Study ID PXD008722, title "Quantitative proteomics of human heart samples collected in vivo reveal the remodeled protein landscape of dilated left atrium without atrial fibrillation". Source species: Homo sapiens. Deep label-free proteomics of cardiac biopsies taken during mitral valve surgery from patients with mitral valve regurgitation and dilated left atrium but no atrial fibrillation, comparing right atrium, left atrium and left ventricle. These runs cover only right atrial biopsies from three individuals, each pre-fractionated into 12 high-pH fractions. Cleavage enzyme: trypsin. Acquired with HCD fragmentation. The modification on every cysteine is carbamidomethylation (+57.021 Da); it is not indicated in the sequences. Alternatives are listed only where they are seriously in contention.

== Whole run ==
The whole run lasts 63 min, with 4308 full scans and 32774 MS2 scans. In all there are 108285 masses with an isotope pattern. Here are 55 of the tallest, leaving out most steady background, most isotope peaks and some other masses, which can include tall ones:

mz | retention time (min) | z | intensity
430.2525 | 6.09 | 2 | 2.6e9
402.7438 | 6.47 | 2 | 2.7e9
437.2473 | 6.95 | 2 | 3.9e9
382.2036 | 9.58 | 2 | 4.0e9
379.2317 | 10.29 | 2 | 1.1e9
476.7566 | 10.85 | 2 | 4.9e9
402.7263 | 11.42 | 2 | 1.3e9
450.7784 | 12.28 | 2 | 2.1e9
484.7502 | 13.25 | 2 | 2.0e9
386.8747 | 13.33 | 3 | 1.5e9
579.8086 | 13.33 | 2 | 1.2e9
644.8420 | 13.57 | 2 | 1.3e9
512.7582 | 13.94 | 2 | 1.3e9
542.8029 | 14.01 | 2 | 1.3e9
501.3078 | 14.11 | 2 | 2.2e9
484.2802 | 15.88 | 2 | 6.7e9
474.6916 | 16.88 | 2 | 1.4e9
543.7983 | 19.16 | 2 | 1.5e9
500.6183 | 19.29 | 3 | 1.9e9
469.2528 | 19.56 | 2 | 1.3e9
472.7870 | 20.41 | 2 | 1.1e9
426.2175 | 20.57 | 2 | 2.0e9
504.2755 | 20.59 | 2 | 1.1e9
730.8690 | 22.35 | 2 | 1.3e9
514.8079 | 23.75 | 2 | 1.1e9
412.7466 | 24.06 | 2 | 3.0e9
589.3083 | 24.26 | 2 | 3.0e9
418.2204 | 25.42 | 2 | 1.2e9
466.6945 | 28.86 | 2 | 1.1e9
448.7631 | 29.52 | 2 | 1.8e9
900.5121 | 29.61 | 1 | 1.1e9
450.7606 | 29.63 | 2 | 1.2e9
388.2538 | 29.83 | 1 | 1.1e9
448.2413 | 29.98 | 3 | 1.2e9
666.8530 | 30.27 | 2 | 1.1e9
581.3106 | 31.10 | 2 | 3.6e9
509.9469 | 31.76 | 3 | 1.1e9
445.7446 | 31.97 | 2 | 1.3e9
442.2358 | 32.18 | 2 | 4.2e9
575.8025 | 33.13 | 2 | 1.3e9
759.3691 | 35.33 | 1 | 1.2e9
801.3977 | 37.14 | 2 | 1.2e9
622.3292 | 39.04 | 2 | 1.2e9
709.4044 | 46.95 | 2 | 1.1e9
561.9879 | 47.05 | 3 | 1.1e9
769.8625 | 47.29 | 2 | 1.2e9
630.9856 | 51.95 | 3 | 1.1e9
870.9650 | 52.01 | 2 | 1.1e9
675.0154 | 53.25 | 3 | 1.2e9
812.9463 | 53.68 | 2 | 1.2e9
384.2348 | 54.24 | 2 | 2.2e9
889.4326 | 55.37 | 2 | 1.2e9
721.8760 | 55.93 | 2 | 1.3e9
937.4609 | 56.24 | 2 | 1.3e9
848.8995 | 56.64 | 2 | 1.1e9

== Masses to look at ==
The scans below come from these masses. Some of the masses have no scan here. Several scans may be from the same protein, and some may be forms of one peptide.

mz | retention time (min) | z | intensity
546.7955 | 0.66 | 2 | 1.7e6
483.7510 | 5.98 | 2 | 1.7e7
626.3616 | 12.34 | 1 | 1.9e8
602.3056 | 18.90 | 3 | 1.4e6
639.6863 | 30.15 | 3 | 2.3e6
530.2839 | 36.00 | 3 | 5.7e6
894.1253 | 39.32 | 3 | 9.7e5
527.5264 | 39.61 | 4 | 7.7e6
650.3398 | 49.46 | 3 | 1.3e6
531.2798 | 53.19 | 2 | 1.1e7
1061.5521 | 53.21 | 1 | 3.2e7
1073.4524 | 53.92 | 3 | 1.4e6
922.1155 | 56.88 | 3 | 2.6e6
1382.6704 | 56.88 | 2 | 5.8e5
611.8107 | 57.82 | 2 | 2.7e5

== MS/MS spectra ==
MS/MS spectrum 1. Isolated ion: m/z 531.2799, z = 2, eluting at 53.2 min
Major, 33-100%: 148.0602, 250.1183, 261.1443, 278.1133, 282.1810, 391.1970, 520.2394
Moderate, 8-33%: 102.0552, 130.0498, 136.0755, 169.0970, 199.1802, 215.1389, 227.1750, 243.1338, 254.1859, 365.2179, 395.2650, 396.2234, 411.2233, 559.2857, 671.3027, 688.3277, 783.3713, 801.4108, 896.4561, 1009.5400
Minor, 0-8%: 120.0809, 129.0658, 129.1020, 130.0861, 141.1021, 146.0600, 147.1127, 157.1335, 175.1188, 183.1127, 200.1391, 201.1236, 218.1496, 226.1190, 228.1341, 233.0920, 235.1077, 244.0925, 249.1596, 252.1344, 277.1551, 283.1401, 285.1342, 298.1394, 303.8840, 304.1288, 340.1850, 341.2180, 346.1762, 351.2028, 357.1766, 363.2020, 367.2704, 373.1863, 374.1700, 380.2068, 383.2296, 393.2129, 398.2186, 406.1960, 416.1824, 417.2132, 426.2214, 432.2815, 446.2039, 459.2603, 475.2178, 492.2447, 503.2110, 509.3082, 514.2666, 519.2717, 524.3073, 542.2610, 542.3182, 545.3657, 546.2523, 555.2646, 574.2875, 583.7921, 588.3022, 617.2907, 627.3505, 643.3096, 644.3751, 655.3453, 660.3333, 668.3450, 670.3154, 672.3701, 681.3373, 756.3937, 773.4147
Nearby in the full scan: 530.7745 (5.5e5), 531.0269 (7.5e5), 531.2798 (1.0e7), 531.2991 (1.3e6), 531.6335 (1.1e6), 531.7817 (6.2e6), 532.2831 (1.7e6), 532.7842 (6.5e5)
Proposed peptides:
  NYLEPAILE (confidence 0.99)
Peak identities: 148.0602 -> y1+, 261.1443 -> y2+, 542.3182 -> y5+, 278.1133 -> b2+, 391.1970 -> b3+, 520.2394 -> b4+, 617.2907 -> b5+, 688.3277 -> b6+, 801.4108 -> b7+, 130.0498 -> y1-H2O+, 243.1338 -> y2-H2O+, 524.3073 -> y5-H2O+, 373.1863 -> b3-H2O+, 374.1700 -> b3-NH3+, 503.2110 -> b4-NH3+, 670.3154 -> b6-H2O+, 671.3027 -> b6-NH3+, 250.1183 -> a2+, 363.2020 -> a3+, 492.2447 -> a4+, 660.3333 -> a6+, 773.4147 -> a7+, 141.1021 -> internal PA-CO, 169.0970 -> internal PA, 199.1802 -> internal IL-CO, 227.1750 -> internal IL, 249.1596 -> internal YL-CO, 277.1551 -> internal YL, 282.1810 -> internal PAI, 298.1394 -> internal EPA, 340.1850 -> internal LEP, 395.2650 -> internal PAIL, 406.1960 -> internal YLE, 411.2233 -> internal LEPA, 102.0552 -> Imm-E, 136.0755 -> Imm-Y

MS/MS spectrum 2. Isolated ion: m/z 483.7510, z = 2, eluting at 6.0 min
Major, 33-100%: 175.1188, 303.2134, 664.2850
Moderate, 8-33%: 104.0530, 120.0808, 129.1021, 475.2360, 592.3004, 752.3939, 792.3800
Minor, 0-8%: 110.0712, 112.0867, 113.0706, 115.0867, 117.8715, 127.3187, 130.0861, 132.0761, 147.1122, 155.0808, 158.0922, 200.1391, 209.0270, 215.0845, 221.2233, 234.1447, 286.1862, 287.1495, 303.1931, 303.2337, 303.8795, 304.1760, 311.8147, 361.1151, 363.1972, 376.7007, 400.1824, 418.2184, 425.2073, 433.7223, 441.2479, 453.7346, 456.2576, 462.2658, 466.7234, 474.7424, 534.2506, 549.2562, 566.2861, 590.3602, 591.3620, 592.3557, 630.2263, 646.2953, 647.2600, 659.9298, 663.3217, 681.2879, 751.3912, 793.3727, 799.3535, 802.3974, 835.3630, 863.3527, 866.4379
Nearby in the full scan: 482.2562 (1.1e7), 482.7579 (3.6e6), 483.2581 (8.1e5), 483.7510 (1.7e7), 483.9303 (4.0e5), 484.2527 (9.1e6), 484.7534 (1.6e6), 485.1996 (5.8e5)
Proposed peptides:
  FRNMDKR (confidence 0.98)
Peak identities: 175.1188 -> y1+, 303.2134 -> y2+, 663.3217 -> y5+, 304.1760 -> b2+, 418.2184 -> b3+, 549.2562 -> b4+, 664.2850 -> b5+, 792.3800 -> b6+, 158.0922 -> y1-NH3+, 286.1862 -> y2-NH3+, 646.2953 -> y5-NH3+, 802.3974 -> y6-NH3+, 287.1495 -> b2-NH3+, 647.2600 -> b5-NH3+, 474.7424 -> parent-H2O++, 475.2360 -> parent-NH3++, 361.1151 -> internal NMD, 104.0530 -> Imm-M, 112.0867 -> Imm-R-NH3, 120.0808 -> Imm-F

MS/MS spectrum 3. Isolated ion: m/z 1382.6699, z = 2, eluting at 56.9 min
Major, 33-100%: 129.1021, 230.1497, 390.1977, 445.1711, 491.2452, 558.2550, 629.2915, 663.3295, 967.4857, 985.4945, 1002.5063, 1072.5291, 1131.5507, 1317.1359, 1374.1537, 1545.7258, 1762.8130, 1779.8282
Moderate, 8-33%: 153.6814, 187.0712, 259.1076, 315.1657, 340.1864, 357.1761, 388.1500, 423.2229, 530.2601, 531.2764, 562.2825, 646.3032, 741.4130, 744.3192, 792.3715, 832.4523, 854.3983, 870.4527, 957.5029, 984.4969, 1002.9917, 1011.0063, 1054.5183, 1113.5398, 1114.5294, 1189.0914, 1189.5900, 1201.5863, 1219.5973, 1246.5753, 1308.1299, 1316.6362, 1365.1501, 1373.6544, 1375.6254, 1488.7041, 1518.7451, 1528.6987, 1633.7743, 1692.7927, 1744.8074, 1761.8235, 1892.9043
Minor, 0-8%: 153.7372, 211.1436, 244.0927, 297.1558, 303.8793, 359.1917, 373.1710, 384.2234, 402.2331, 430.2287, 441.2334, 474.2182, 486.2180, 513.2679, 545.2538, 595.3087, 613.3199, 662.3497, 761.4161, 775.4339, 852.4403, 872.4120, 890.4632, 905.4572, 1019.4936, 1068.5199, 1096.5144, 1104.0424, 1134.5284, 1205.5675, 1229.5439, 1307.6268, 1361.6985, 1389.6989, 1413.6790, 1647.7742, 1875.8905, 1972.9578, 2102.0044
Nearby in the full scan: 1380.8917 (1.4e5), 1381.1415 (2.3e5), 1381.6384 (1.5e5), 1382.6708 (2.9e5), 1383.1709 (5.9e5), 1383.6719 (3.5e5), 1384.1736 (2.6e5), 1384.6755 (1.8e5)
Proposed peptides:
  [Gln->pyro-Glu]-QFEGLADKLSFGLEDEPLETATKEN (confidence 0.99)
Peak identities: 390.1977 -> y3+, 491.2452 -> y4+, 562.2825 -> y5+, 663.3295 -> y6+, 792.3715 -> y7+, 905.4572 -> y8+, 1002.5063 -> y9+, 1131.5507 -> y10+, 1246.5753 -> y11+, 1375.6254 -> y12+, 1488.7041 -> y13+, 1545.7258 -> y14+, 1692.7927 -> y15+, 1779.8282 -> y16+, 1892.9043 -> y17+, 1011.0063 -> y18++, 1068.5199 -> y19++, 1104.0424 -> y20++, 1189.0914 -> y22++, 259.1076 -> b2+, 388.1500 -> b3+, 445.1711 -> b4+, 558.2550 -> b5+, 629.2915 -> b6+, 744.3192 -> b7+, 872.4120 -> b8+, 985.4945 -> b9+, 1072.5291 -> b10+, 1219.5973 -> b11+, 1389.6989 -> b13+, 1518.7451 -> b14+, 1633.7743 -> b15+, 1762.8130 -> b16+, 1972.9578 -> b18+, 2102.0044 -> b19+, 1316.6362 -> b24++, 244.0927 -> y2-H2O+, 373.1710 -> y3-NH3+, 474.2182 -> y4-NH3+, 545.2538 -> y5-NH3+, 646.3032 -> y6-NH3+, 984.4969 -> y9-H2O+, 1113.5398 -> y10-H2O+, 1114.5294 -> y10-NH3+, 1229.5439 -> y11-NH3+, 1528.6987 -> y14-NH3+, 1761.8235 -> y16-H2O+, 1875.8905 -> y17-NH3+, 854.3983 -> b8-H2O+, 967.4857 -> b9-H2O+, 1054.5183 -> b10-H2O+, 1201.5863 -> b11-H2O+, 1744.8074 -> b16-H2O+, 1307.6268 -> b24-H2O++, 1308.1299 -> b24-NH3++, 530.2601 -> a5+, 957.5029 -> a9+, 1373.6544 -> parent-H2O++, 1374.1537 -> parent-NH3++, 187.0712 -> internal EG, 211.1436 -> internal PL, 230.1497 -> internal TK, 315.1657 -> internal ADK, 340.1864 -> internal EPL, 357.1761 -> internal GLAD, 359.1917 -> internal TKE, 402.2331 -> internal TATK, 430.2287 -> internal ATKE, 441.2334 -> internal PLET, 613.3199 -> internal PLETAT, 1189.5900 -> y22++ isotope, 1317.1359 -> b24++ isotope

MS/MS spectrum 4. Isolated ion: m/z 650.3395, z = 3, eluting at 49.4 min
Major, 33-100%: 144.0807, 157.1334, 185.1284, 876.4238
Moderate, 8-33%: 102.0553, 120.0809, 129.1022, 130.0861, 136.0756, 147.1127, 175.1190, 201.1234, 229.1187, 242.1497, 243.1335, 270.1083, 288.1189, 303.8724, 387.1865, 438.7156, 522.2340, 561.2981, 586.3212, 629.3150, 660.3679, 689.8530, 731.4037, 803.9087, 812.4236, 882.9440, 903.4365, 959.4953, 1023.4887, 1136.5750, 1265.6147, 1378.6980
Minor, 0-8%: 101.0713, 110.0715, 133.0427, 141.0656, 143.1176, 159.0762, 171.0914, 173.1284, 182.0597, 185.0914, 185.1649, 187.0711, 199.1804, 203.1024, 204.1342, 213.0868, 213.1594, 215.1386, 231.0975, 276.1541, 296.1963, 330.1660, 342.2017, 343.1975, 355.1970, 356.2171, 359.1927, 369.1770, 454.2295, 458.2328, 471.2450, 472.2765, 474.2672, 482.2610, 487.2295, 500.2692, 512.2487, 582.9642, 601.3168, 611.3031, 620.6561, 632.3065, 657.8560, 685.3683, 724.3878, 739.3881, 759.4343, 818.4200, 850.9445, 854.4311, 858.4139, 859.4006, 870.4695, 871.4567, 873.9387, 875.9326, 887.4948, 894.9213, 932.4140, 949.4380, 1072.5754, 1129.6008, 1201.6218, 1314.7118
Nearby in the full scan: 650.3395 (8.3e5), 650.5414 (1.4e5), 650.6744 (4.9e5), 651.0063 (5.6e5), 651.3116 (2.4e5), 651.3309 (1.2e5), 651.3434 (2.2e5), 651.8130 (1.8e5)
Proposed peptides:
  ALGTEVIQ[Deamidated]LFPEKGNM[Oxidation]GK (confidence 0.99)
Peak identities: 147.1127 -> y1+, 204.1342 -> y2+, 522.2340 -> y5+, 876.4238 -> y8+, 438.7156 -> y8++, 1023.4887 -> y9+, 512.2487 -> y9++, 1136.5750 -> y10+, 1265.6147 -> y11+, 1378.6980 -> y12+, 689.8530 -> y12++, 739.3881 -> y13++, 803.9087 -> y14++, 854.4311 -> y15++, 882.9440 -> y16++, 185.1284 -> b2+, 242.1497 -> b3+, 343.1975 -> b4+, 129.1022 -> y1-H2O+, 130.0861 -> y1-NH3+, 458.2328 -> y5-CH4SO+, 812.4236 -> y8-CH4SO+, 858.4139 -> y8-H2O+, 859.4006 -> y8-NH3+, 959.4953 -> y9-CH4SO+, 1072.5754 -> y10-CH4SO+, 1201.6218 -> y11-CH4SO+, 1314.7118 -> y12-CH4SO+, 657.8560 -> y12-CH4SO++, 850.9445 -> y16-CH4SO++, 873.9387 -> y16-H2O++, 454.2295 -> b5-H2O+, 157.1334 -> a2+, 141.0656 -> internal GT-H2O, 159.0762 -> internal GT, 185.1649 -> internal VI-CO, 201.1234 -> internal EV-CO, 203.1024 -> internal TE-CO, 213.0868 -> internal TE-H2O, 213.1594 -> internal VI, 215.1386 -> internal IQ[Deamidated]-CO, 229.1187 -> internal EV, 231.0975 -> internal TE, 243.1335 -> internal IQ[Deamidated], 270.1083 -> internal GTE-H2O, 288.1189 -> internal GTE, 330.1660 -> internal TEV, 342.2017 -> internal EVI, 355.1970 -> internal PEK, 356.2171 -> internal IQ[Deamidated]L, 387.1865 -> internal GTEV, 471.2450 -> internal EVIQ[Deamidated], 102.0553 -> Imm-E, 120.0809 -> Imm-F

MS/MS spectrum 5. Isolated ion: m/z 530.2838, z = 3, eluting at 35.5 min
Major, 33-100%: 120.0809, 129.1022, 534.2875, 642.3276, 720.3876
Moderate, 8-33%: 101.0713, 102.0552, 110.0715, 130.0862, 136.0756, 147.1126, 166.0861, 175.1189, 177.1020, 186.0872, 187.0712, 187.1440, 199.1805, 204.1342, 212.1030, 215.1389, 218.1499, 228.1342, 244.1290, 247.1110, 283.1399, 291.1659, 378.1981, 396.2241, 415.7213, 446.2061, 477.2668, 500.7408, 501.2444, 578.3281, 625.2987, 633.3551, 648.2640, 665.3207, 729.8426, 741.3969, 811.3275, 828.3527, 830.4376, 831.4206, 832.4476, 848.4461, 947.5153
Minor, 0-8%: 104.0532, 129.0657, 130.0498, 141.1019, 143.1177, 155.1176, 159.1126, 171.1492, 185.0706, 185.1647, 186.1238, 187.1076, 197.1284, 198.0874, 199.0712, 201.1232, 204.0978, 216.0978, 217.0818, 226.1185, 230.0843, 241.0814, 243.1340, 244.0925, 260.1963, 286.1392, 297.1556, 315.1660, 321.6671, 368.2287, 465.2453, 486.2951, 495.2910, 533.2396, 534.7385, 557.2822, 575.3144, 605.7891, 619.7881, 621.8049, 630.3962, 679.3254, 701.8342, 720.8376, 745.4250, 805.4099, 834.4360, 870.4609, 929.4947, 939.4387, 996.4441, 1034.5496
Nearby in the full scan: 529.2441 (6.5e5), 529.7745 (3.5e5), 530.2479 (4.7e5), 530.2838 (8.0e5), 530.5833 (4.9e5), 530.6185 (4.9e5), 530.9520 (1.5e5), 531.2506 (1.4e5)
Proposed peptides:
  VM[Oxidation]PNAIVQSVGVSSGK (confidence 0.99)
Peak identities: 147.1126 -> y1+, 204.1342 -> y2+, 291.1659 -> y3+, 378.1981 -> y4+, 477.2668 -> y5+, 534.2875 -> y6+, 633.3551 -> y7+, 720.3876 -> y8+, 848.4461 -> y9+, 947.5153 -> y10+, 247.1110 -> b2+, 642.3276 -> b6+, 741.3969 -> b7+, 129.1022 -> y1-H2O+, 130.0862 -> y1-NH3+, 186.1238 -> y2-H2O+, 187.1076 -> y2-NH3+, 830.4376 -> y9-H2O+, 831.4206 -> y9-NH3+, 415.7213 -> y9-H2O++, 465.2453 -> b5-CH4SO+, 578.3281 -> b6-CH4SO+, 625.2987 -> b6-NH3+, 226.1185 -> internal SVG-H2O, 244.1290 -> internal SVG, 283.1399 -> internal PNA, 297.1556 -> internal VQS-H2O, 315.1660 -> internal VQS, 396.2241 -> internal PNAI, 495.2910 -> internal PNAIV, 101.0713 -> Imm-Q, 104.0532 -> Imm-M

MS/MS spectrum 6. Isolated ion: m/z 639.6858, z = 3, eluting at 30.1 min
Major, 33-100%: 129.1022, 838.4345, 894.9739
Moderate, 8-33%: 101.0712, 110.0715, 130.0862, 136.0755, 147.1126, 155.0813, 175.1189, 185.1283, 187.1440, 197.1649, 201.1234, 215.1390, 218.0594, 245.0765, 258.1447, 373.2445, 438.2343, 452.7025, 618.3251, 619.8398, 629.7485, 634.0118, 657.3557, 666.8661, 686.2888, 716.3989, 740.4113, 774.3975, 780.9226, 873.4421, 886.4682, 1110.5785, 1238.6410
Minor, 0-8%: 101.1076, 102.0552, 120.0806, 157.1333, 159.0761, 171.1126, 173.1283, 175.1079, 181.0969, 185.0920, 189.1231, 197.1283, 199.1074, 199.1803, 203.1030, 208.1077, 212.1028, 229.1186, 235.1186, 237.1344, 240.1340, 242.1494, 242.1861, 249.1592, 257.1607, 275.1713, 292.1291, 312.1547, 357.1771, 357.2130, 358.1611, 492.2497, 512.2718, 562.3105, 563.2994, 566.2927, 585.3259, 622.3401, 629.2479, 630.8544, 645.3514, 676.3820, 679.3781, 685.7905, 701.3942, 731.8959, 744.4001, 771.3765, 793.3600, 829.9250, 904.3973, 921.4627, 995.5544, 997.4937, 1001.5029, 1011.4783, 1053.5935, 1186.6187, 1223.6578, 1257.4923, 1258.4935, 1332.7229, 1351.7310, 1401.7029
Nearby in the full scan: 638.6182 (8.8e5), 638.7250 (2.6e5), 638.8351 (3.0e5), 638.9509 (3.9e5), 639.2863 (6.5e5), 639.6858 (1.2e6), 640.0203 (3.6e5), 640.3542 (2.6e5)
Proposed peptides:
  KIDEVPSRAELIQYQK (confidence 0.99)
Peak identities: 147.1126 -> y1+, 275.1713 -> y2+, 438.2343 -> y3+, 566.2927 -> y4+, 679.3781 -> y5+, 1332.7229 -> y11+, 666.8661 -> y11++, 716.3989 -> y12++, 780.9226 -> y13++, 838.4345 -> y14++, 894.9739 -> y15++, 242.1861 -> b2+, 357.2130 -> b3+, 585.3259 -> b5+, 563.2994 -> b10++, 619.8398 -> b11++, 676.3820 -> b12++, 740.4113 -> b13++, 129.1022 -> y1-H2O+, 130.0862 -> y1-NH3+, 257.1607 -> y2-H2O+, 258.1447 -> y2-NH3+, 829.9250 -> y14-NH3++, 886.4682 -> y15-NH3++, 235.1186 -> b4-NH3++, 731.8959 -> b13-NH3++, 101.1076 -> a1+, 634.0118 -> parent-NH3+++, 358.1611 -> internal IDE, 101.0712 -> Imm-Q, 102.0552 -> Imm-E, 136.0755 -> Imm-Y

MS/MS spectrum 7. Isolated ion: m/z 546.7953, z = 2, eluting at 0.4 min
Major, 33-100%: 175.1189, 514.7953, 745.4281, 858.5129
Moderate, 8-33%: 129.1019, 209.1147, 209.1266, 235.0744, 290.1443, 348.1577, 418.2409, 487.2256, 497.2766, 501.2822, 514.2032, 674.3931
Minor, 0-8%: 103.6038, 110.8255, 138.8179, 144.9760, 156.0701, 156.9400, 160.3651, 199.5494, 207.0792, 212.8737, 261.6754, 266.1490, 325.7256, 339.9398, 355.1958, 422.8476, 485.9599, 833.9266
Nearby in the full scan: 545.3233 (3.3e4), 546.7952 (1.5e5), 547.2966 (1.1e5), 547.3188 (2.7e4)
Proposed peptides:
  M[Oxidation]SLAQKKDR (confidence 0.99)
Peak identities: 175.1189 -> y1+, 290.1443 -> y2+, 418.2409 -> y3+, 674.3931 -> y5+, 745.4281 -> y6+, 858.5129 -> y7+, 235.0744 -> b2+, 348.1577 -> b3+, 355.1958 -> b4-CH4SO+, 207.0792 -> a2+, 514.7953 -> parent-CH4SO++

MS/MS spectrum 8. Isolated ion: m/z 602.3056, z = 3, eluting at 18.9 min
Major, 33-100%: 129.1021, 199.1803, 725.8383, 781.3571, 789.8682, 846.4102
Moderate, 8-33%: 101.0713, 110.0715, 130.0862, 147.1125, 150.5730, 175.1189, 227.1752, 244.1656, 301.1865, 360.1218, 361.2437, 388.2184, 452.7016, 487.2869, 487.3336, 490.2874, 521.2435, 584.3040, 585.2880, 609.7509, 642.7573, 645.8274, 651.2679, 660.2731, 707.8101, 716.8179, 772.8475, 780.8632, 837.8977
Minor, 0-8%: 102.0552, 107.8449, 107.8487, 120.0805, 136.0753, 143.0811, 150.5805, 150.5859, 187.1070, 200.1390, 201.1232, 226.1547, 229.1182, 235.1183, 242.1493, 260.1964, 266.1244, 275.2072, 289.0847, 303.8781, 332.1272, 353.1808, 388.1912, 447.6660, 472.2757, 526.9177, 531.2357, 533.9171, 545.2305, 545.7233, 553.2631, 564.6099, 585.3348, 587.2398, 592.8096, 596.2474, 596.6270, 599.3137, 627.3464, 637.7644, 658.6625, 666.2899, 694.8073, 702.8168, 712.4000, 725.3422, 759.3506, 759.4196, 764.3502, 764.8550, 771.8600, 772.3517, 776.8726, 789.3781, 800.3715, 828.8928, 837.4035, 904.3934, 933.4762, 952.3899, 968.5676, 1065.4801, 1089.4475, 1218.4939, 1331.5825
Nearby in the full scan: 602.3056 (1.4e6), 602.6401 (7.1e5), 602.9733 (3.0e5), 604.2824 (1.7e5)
Proposed peptides:
  ILQCYRENTHQ[Deamidated]TLK (confidence 0.99)
Peak identities: 147.1125 -> y1+, 260.1964 -> y2+, 361.2437 -> y3+, 490.2874 -> y4+, 627.3464 -> y5+, 645.8274 -> y10++, 725.8383 -> y11++, 789.8682 -> y12++, 526.9177 -> y12+++, 846.4102 -> y13++, 564.6099 -> y13+++, 227.1752 -> b2+, 129.1021 -> y1-H2O+, 130.0862 -> y1-NH3+, 472.2757 -> y4-H2O+, 780.8632 -> y12-H2O++, 781.3571 -> y12-NH3++, 837.4035 -> y13-H2O++, 837.8977 -> y13-NH3++, 764.3502 -> b12-H2O++, 199.1803 -> a2+, 596.6270 -> parent-NH3+++, 242.1493 -> internal LQ, 101.0713 -> Imm-Q, 102.0552 -> Imm-E, 110.0715 -> Imm-H, 136.0753 -> Imm-Y, 764.8550 -> b12-H2O++ isotope

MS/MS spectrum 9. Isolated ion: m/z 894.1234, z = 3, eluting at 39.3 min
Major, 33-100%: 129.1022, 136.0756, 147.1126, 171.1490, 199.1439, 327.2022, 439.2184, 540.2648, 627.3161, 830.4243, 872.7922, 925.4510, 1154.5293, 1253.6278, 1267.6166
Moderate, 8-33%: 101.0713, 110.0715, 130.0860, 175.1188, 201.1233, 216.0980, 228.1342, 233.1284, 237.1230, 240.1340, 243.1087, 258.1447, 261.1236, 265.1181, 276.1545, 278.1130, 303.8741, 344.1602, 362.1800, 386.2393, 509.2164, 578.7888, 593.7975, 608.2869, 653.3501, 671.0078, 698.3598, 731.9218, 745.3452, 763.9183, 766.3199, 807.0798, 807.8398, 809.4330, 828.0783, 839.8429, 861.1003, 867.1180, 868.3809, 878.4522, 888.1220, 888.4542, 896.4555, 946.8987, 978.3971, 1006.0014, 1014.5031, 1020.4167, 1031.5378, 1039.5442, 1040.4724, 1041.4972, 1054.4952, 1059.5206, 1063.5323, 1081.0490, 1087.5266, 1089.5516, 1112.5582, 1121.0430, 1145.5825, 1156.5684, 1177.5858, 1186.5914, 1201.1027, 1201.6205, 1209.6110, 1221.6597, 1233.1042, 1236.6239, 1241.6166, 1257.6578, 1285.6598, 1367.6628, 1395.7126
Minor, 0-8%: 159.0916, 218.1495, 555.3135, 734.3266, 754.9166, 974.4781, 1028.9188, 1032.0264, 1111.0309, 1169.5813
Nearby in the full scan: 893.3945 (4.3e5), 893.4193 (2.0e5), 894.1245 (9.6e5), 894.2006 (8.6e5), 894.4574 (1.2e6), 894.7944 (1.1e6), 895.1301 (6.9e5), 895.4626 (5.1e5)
Proposed peptides:
  VVQLDVRDNM[Oxidation]VKLNDGSQITYEK (confidence 0.99)
Peak identities: 147.1126 -> y1+, 276.1545 -> y2+, 439.2184 -> y3+, 540.2648 -> y4+, 653.3501 -> y5+, 925.4510 -> y8+, 1154.5293 -> y10+, 1267.6166 -> y11+, 1395.7126 -> y12+, 698.3598 -> y12++, 1063.5323 -> y18++, 1121.0430 -> y19++, 1177.5858 -> y20++, 1241.6166 -> y21++, 828.0783 -> y21+++, 861.1003 -> y22+++, 199.1439 -> b2+, 327.2022 -> b3+, 555.3135 -> b5+, 1039.5442 -> b9+, 1186.5914 -> b10+, 593.7975 -> b10++, 1285.6598 -> b11+, 763.9183 -> b13++, 878.4522 -> b15++, 1014.5031 -> b18++, 129.1022 -> y1-H2O+, 130.0860 -> y1-NH3+, 258.1447 -> y2-H2O+, 1031.5378 -> y18-CH4SO++, 1145.5825 -> y20-CH4SO++, 1209.6110 -> y21-CH4SO++, 1233.1042 -> y21-NH3++, 1221.6597 -> b11-CH4SO+, 754.9166 -> b13-H2O++, 1006.0014 -> b18-NH3++, 171.1490 -> a2+, 1257.6578 -> a11+, 872.7922 -> parent-CH4SO+++, 888.1220 -> parent-H2O+++, 888.4542 -> parent-NH3+++, 216.0980 -> internal SQ, 228.1342 -> internal VQ, 237.1230 -> internal TY-CO, 265.1181 -> internal TY, 101.0713 -> Imm-Q, 136.0756 -> Imm-Y

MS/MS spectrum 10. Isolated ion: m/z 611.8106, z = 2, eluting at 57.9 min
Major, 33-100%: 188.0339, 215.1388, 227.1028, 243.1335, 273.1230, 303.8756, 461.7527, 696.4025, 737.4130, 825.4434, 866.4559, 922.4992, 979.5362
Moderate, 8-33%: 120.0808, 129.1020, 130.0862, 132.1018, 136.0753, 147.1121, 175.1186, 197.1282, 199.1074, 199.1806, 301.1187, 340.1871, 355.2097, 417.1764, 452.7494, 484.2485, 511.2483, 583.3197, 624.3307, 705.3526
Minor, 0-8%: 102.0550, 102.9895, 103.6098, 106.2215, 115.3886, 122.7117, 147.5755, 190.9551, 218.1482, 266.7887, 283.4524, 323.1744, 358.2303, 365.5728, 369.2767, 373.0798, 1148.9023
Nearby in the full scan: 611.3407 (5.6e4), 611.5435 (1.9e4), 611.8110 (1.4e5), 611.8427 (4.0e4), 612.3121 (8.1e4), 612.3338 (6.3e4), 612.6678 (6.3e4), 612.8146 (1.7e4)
Proposed peptides: no peptide assigned

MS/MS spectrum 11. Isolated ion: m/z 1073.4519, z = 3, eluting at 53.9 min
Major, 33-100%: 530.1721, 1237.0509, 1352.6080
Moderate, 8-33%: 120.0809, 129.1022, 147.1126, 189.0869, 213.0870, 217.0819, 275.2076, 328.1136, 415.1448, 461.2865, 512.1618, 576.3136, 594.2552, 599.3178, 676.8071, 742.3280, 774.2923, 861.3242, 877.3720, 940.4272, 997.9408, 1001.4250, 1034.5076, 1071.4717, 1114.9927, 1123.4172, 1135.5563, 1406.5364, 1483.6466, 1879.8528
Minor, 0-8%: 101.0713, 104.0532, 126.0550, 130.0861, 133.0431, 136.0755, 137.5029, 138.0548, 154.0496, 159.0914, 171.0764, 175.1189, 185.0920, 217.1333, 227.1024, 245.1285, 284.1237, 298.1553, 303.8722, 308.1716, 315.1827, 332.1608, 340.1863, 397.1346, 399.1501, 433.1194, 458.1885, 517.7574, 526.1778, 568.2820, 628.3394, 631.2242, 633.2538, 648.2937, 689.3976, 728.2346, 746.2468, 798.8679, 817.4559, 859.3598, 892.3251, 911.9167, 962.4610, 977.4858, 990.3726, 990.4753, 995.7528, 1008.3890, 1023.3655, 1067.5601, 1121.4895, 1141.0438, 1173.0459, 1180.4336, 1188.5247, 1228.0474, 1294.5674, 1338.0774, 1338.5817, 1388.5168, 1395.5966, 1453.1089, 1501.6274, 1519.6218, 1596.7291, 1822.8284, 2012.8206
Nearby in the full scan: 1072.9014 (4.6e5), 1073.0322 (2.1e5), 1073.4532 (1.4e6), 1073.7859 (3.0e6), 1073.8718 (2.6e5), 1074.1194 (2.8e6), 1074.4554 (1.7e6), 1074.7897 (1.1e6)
Proposed peptides:
  SEPDDSDPFSFDGPEIMGCTGCQIDWKK (confidence 0.99)
Peak identities: 147.1126 -> y1+, 275.2076 -> y2+, 461.2865 -> y3+, 576.3136 -> y4+, 689.3976 -> y5+, 817.4559 -> y6+, 977.4858 -> y7+, 1034.5076 -> y8+, 517.7574 -> y8++, 1135.5563 -> y9+, 568.2820 -> y9++, 648.2937 -> y10++, 1352.6080 -> y11+, 676.8071 -> y11++, 1483.6466 -> y12+, 742.3280 -> y12++, 1596.7291 -> y13+, 798.8679 -> y13++, 1822.8284 -> y15+, 911.9167 -> y15++, 1879.8528 -> y16+, 940.4272 -> y16++, 997.9408 -> y17++, 1071.4717 -> y18++, 1114.9927 -> y19++, 1188.5247 -> y20++, 1237.0509 -> y21++, 1294.5674 -> y22++, 1338.0774 -> y23++, 1395.5966 -> y24++, 1453.1089 -> y25++, 1501.6274 -> y26++, 1001.4250 -> y26+++, 217.0819 -> b2+, 631.2242 -> b6+, 746.2468 -> b7+, 990.3726 -> b9+, 129.1022 -> y1-H2O+, 130.0861 -> y1-NH3+, 1228.0474 -> y21-H2O++, 526.1778 -> b5-H2O+, 728.2346 -> b7-H2O+, 189.0869 -> a2+, 185.0920 -> internal PD-CO, 213.0870 -> internal PD, 217.1333 -> internal PF-CO, 227.1024 -> internal EP, 245.1285 -> internal PF, 284.1237 -> internal GPE, 315.1827 -> internal WK, 328.1136 -> internal PDD, 332.1608 -> internal PFS, 340.1863 -> internal PEI, 399.1501 -> internal DGPE, 415.1448 -> internal PDDS, 433.1194 -> internal DDSD, 530.1721 -> internal PDDSD, 594.2552 -> internal PFSFD, 101.0713 -> Imm-Q, 104.0532 -> Imm-M, 120.0809 -> Imm-F, 133.0431 -> Imm-C(cam), 159.0914 -> Imm-W, 1338.5817 -> y23++ isotope

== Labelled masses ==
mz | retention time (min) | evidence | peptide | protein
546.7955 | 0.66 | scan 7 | M[Oxidation]SLAQKKDR | RPL5
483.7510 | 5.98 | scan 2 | FRNMDKR | ARPC1A
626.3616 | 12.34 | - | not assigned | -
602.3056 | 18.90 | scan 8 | ILQCYRENTHQ[Deamidated]TLK | CHCHD3
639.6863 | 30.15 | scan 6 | KIDEVPSRAELIQYQK | CCDC93
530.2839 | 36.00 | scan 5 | VM[Oxidation]PNAIVQSVGVSSGK | AIFM1
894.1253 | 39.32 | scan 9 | VVQLDVRDNM[Oxidation]VKLNDGSQITYEK | AIFM1
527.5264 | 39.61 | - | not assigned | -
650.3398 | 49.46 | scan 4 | ALGTEVIQ[Deamidated]LFPEKGNM[Oxidation]GK | AIFM1
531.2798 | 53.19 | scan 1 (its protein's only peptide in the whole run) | NYLEPAILE | ATP2A2 (rests on one peptide)
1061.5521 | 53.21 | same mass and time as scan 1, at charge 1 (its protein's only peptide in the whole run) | NYLEPAILE | ATP2A2 (rests on one peptide)
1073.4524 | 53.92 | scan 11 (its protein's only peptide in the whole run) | SEPDDSDPFSFDGPEIMGCTGCQIDWKK | NAP1L1 (rests on one peptide)
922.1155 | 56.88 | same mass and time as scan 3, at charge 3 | [Gln->pyro-Glu]-QFEGLADKLSFGLEDEPLETATKEN | ERLIN2
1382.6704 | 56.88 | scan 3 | [Gln->pyro-Glu]-QFEGLADKLSFGLEDEPLETATKEN | ERLIN2
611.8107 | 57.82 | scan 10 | not assigned | -

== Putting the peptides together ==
- Scans 4, 5 and 9: 3 peptides of Apoptosis-inducing factor 1, mitochondrial (AIFM1, O95831). These scans cover residues 233-255, 325-342 and 363-378 of its 613 residues.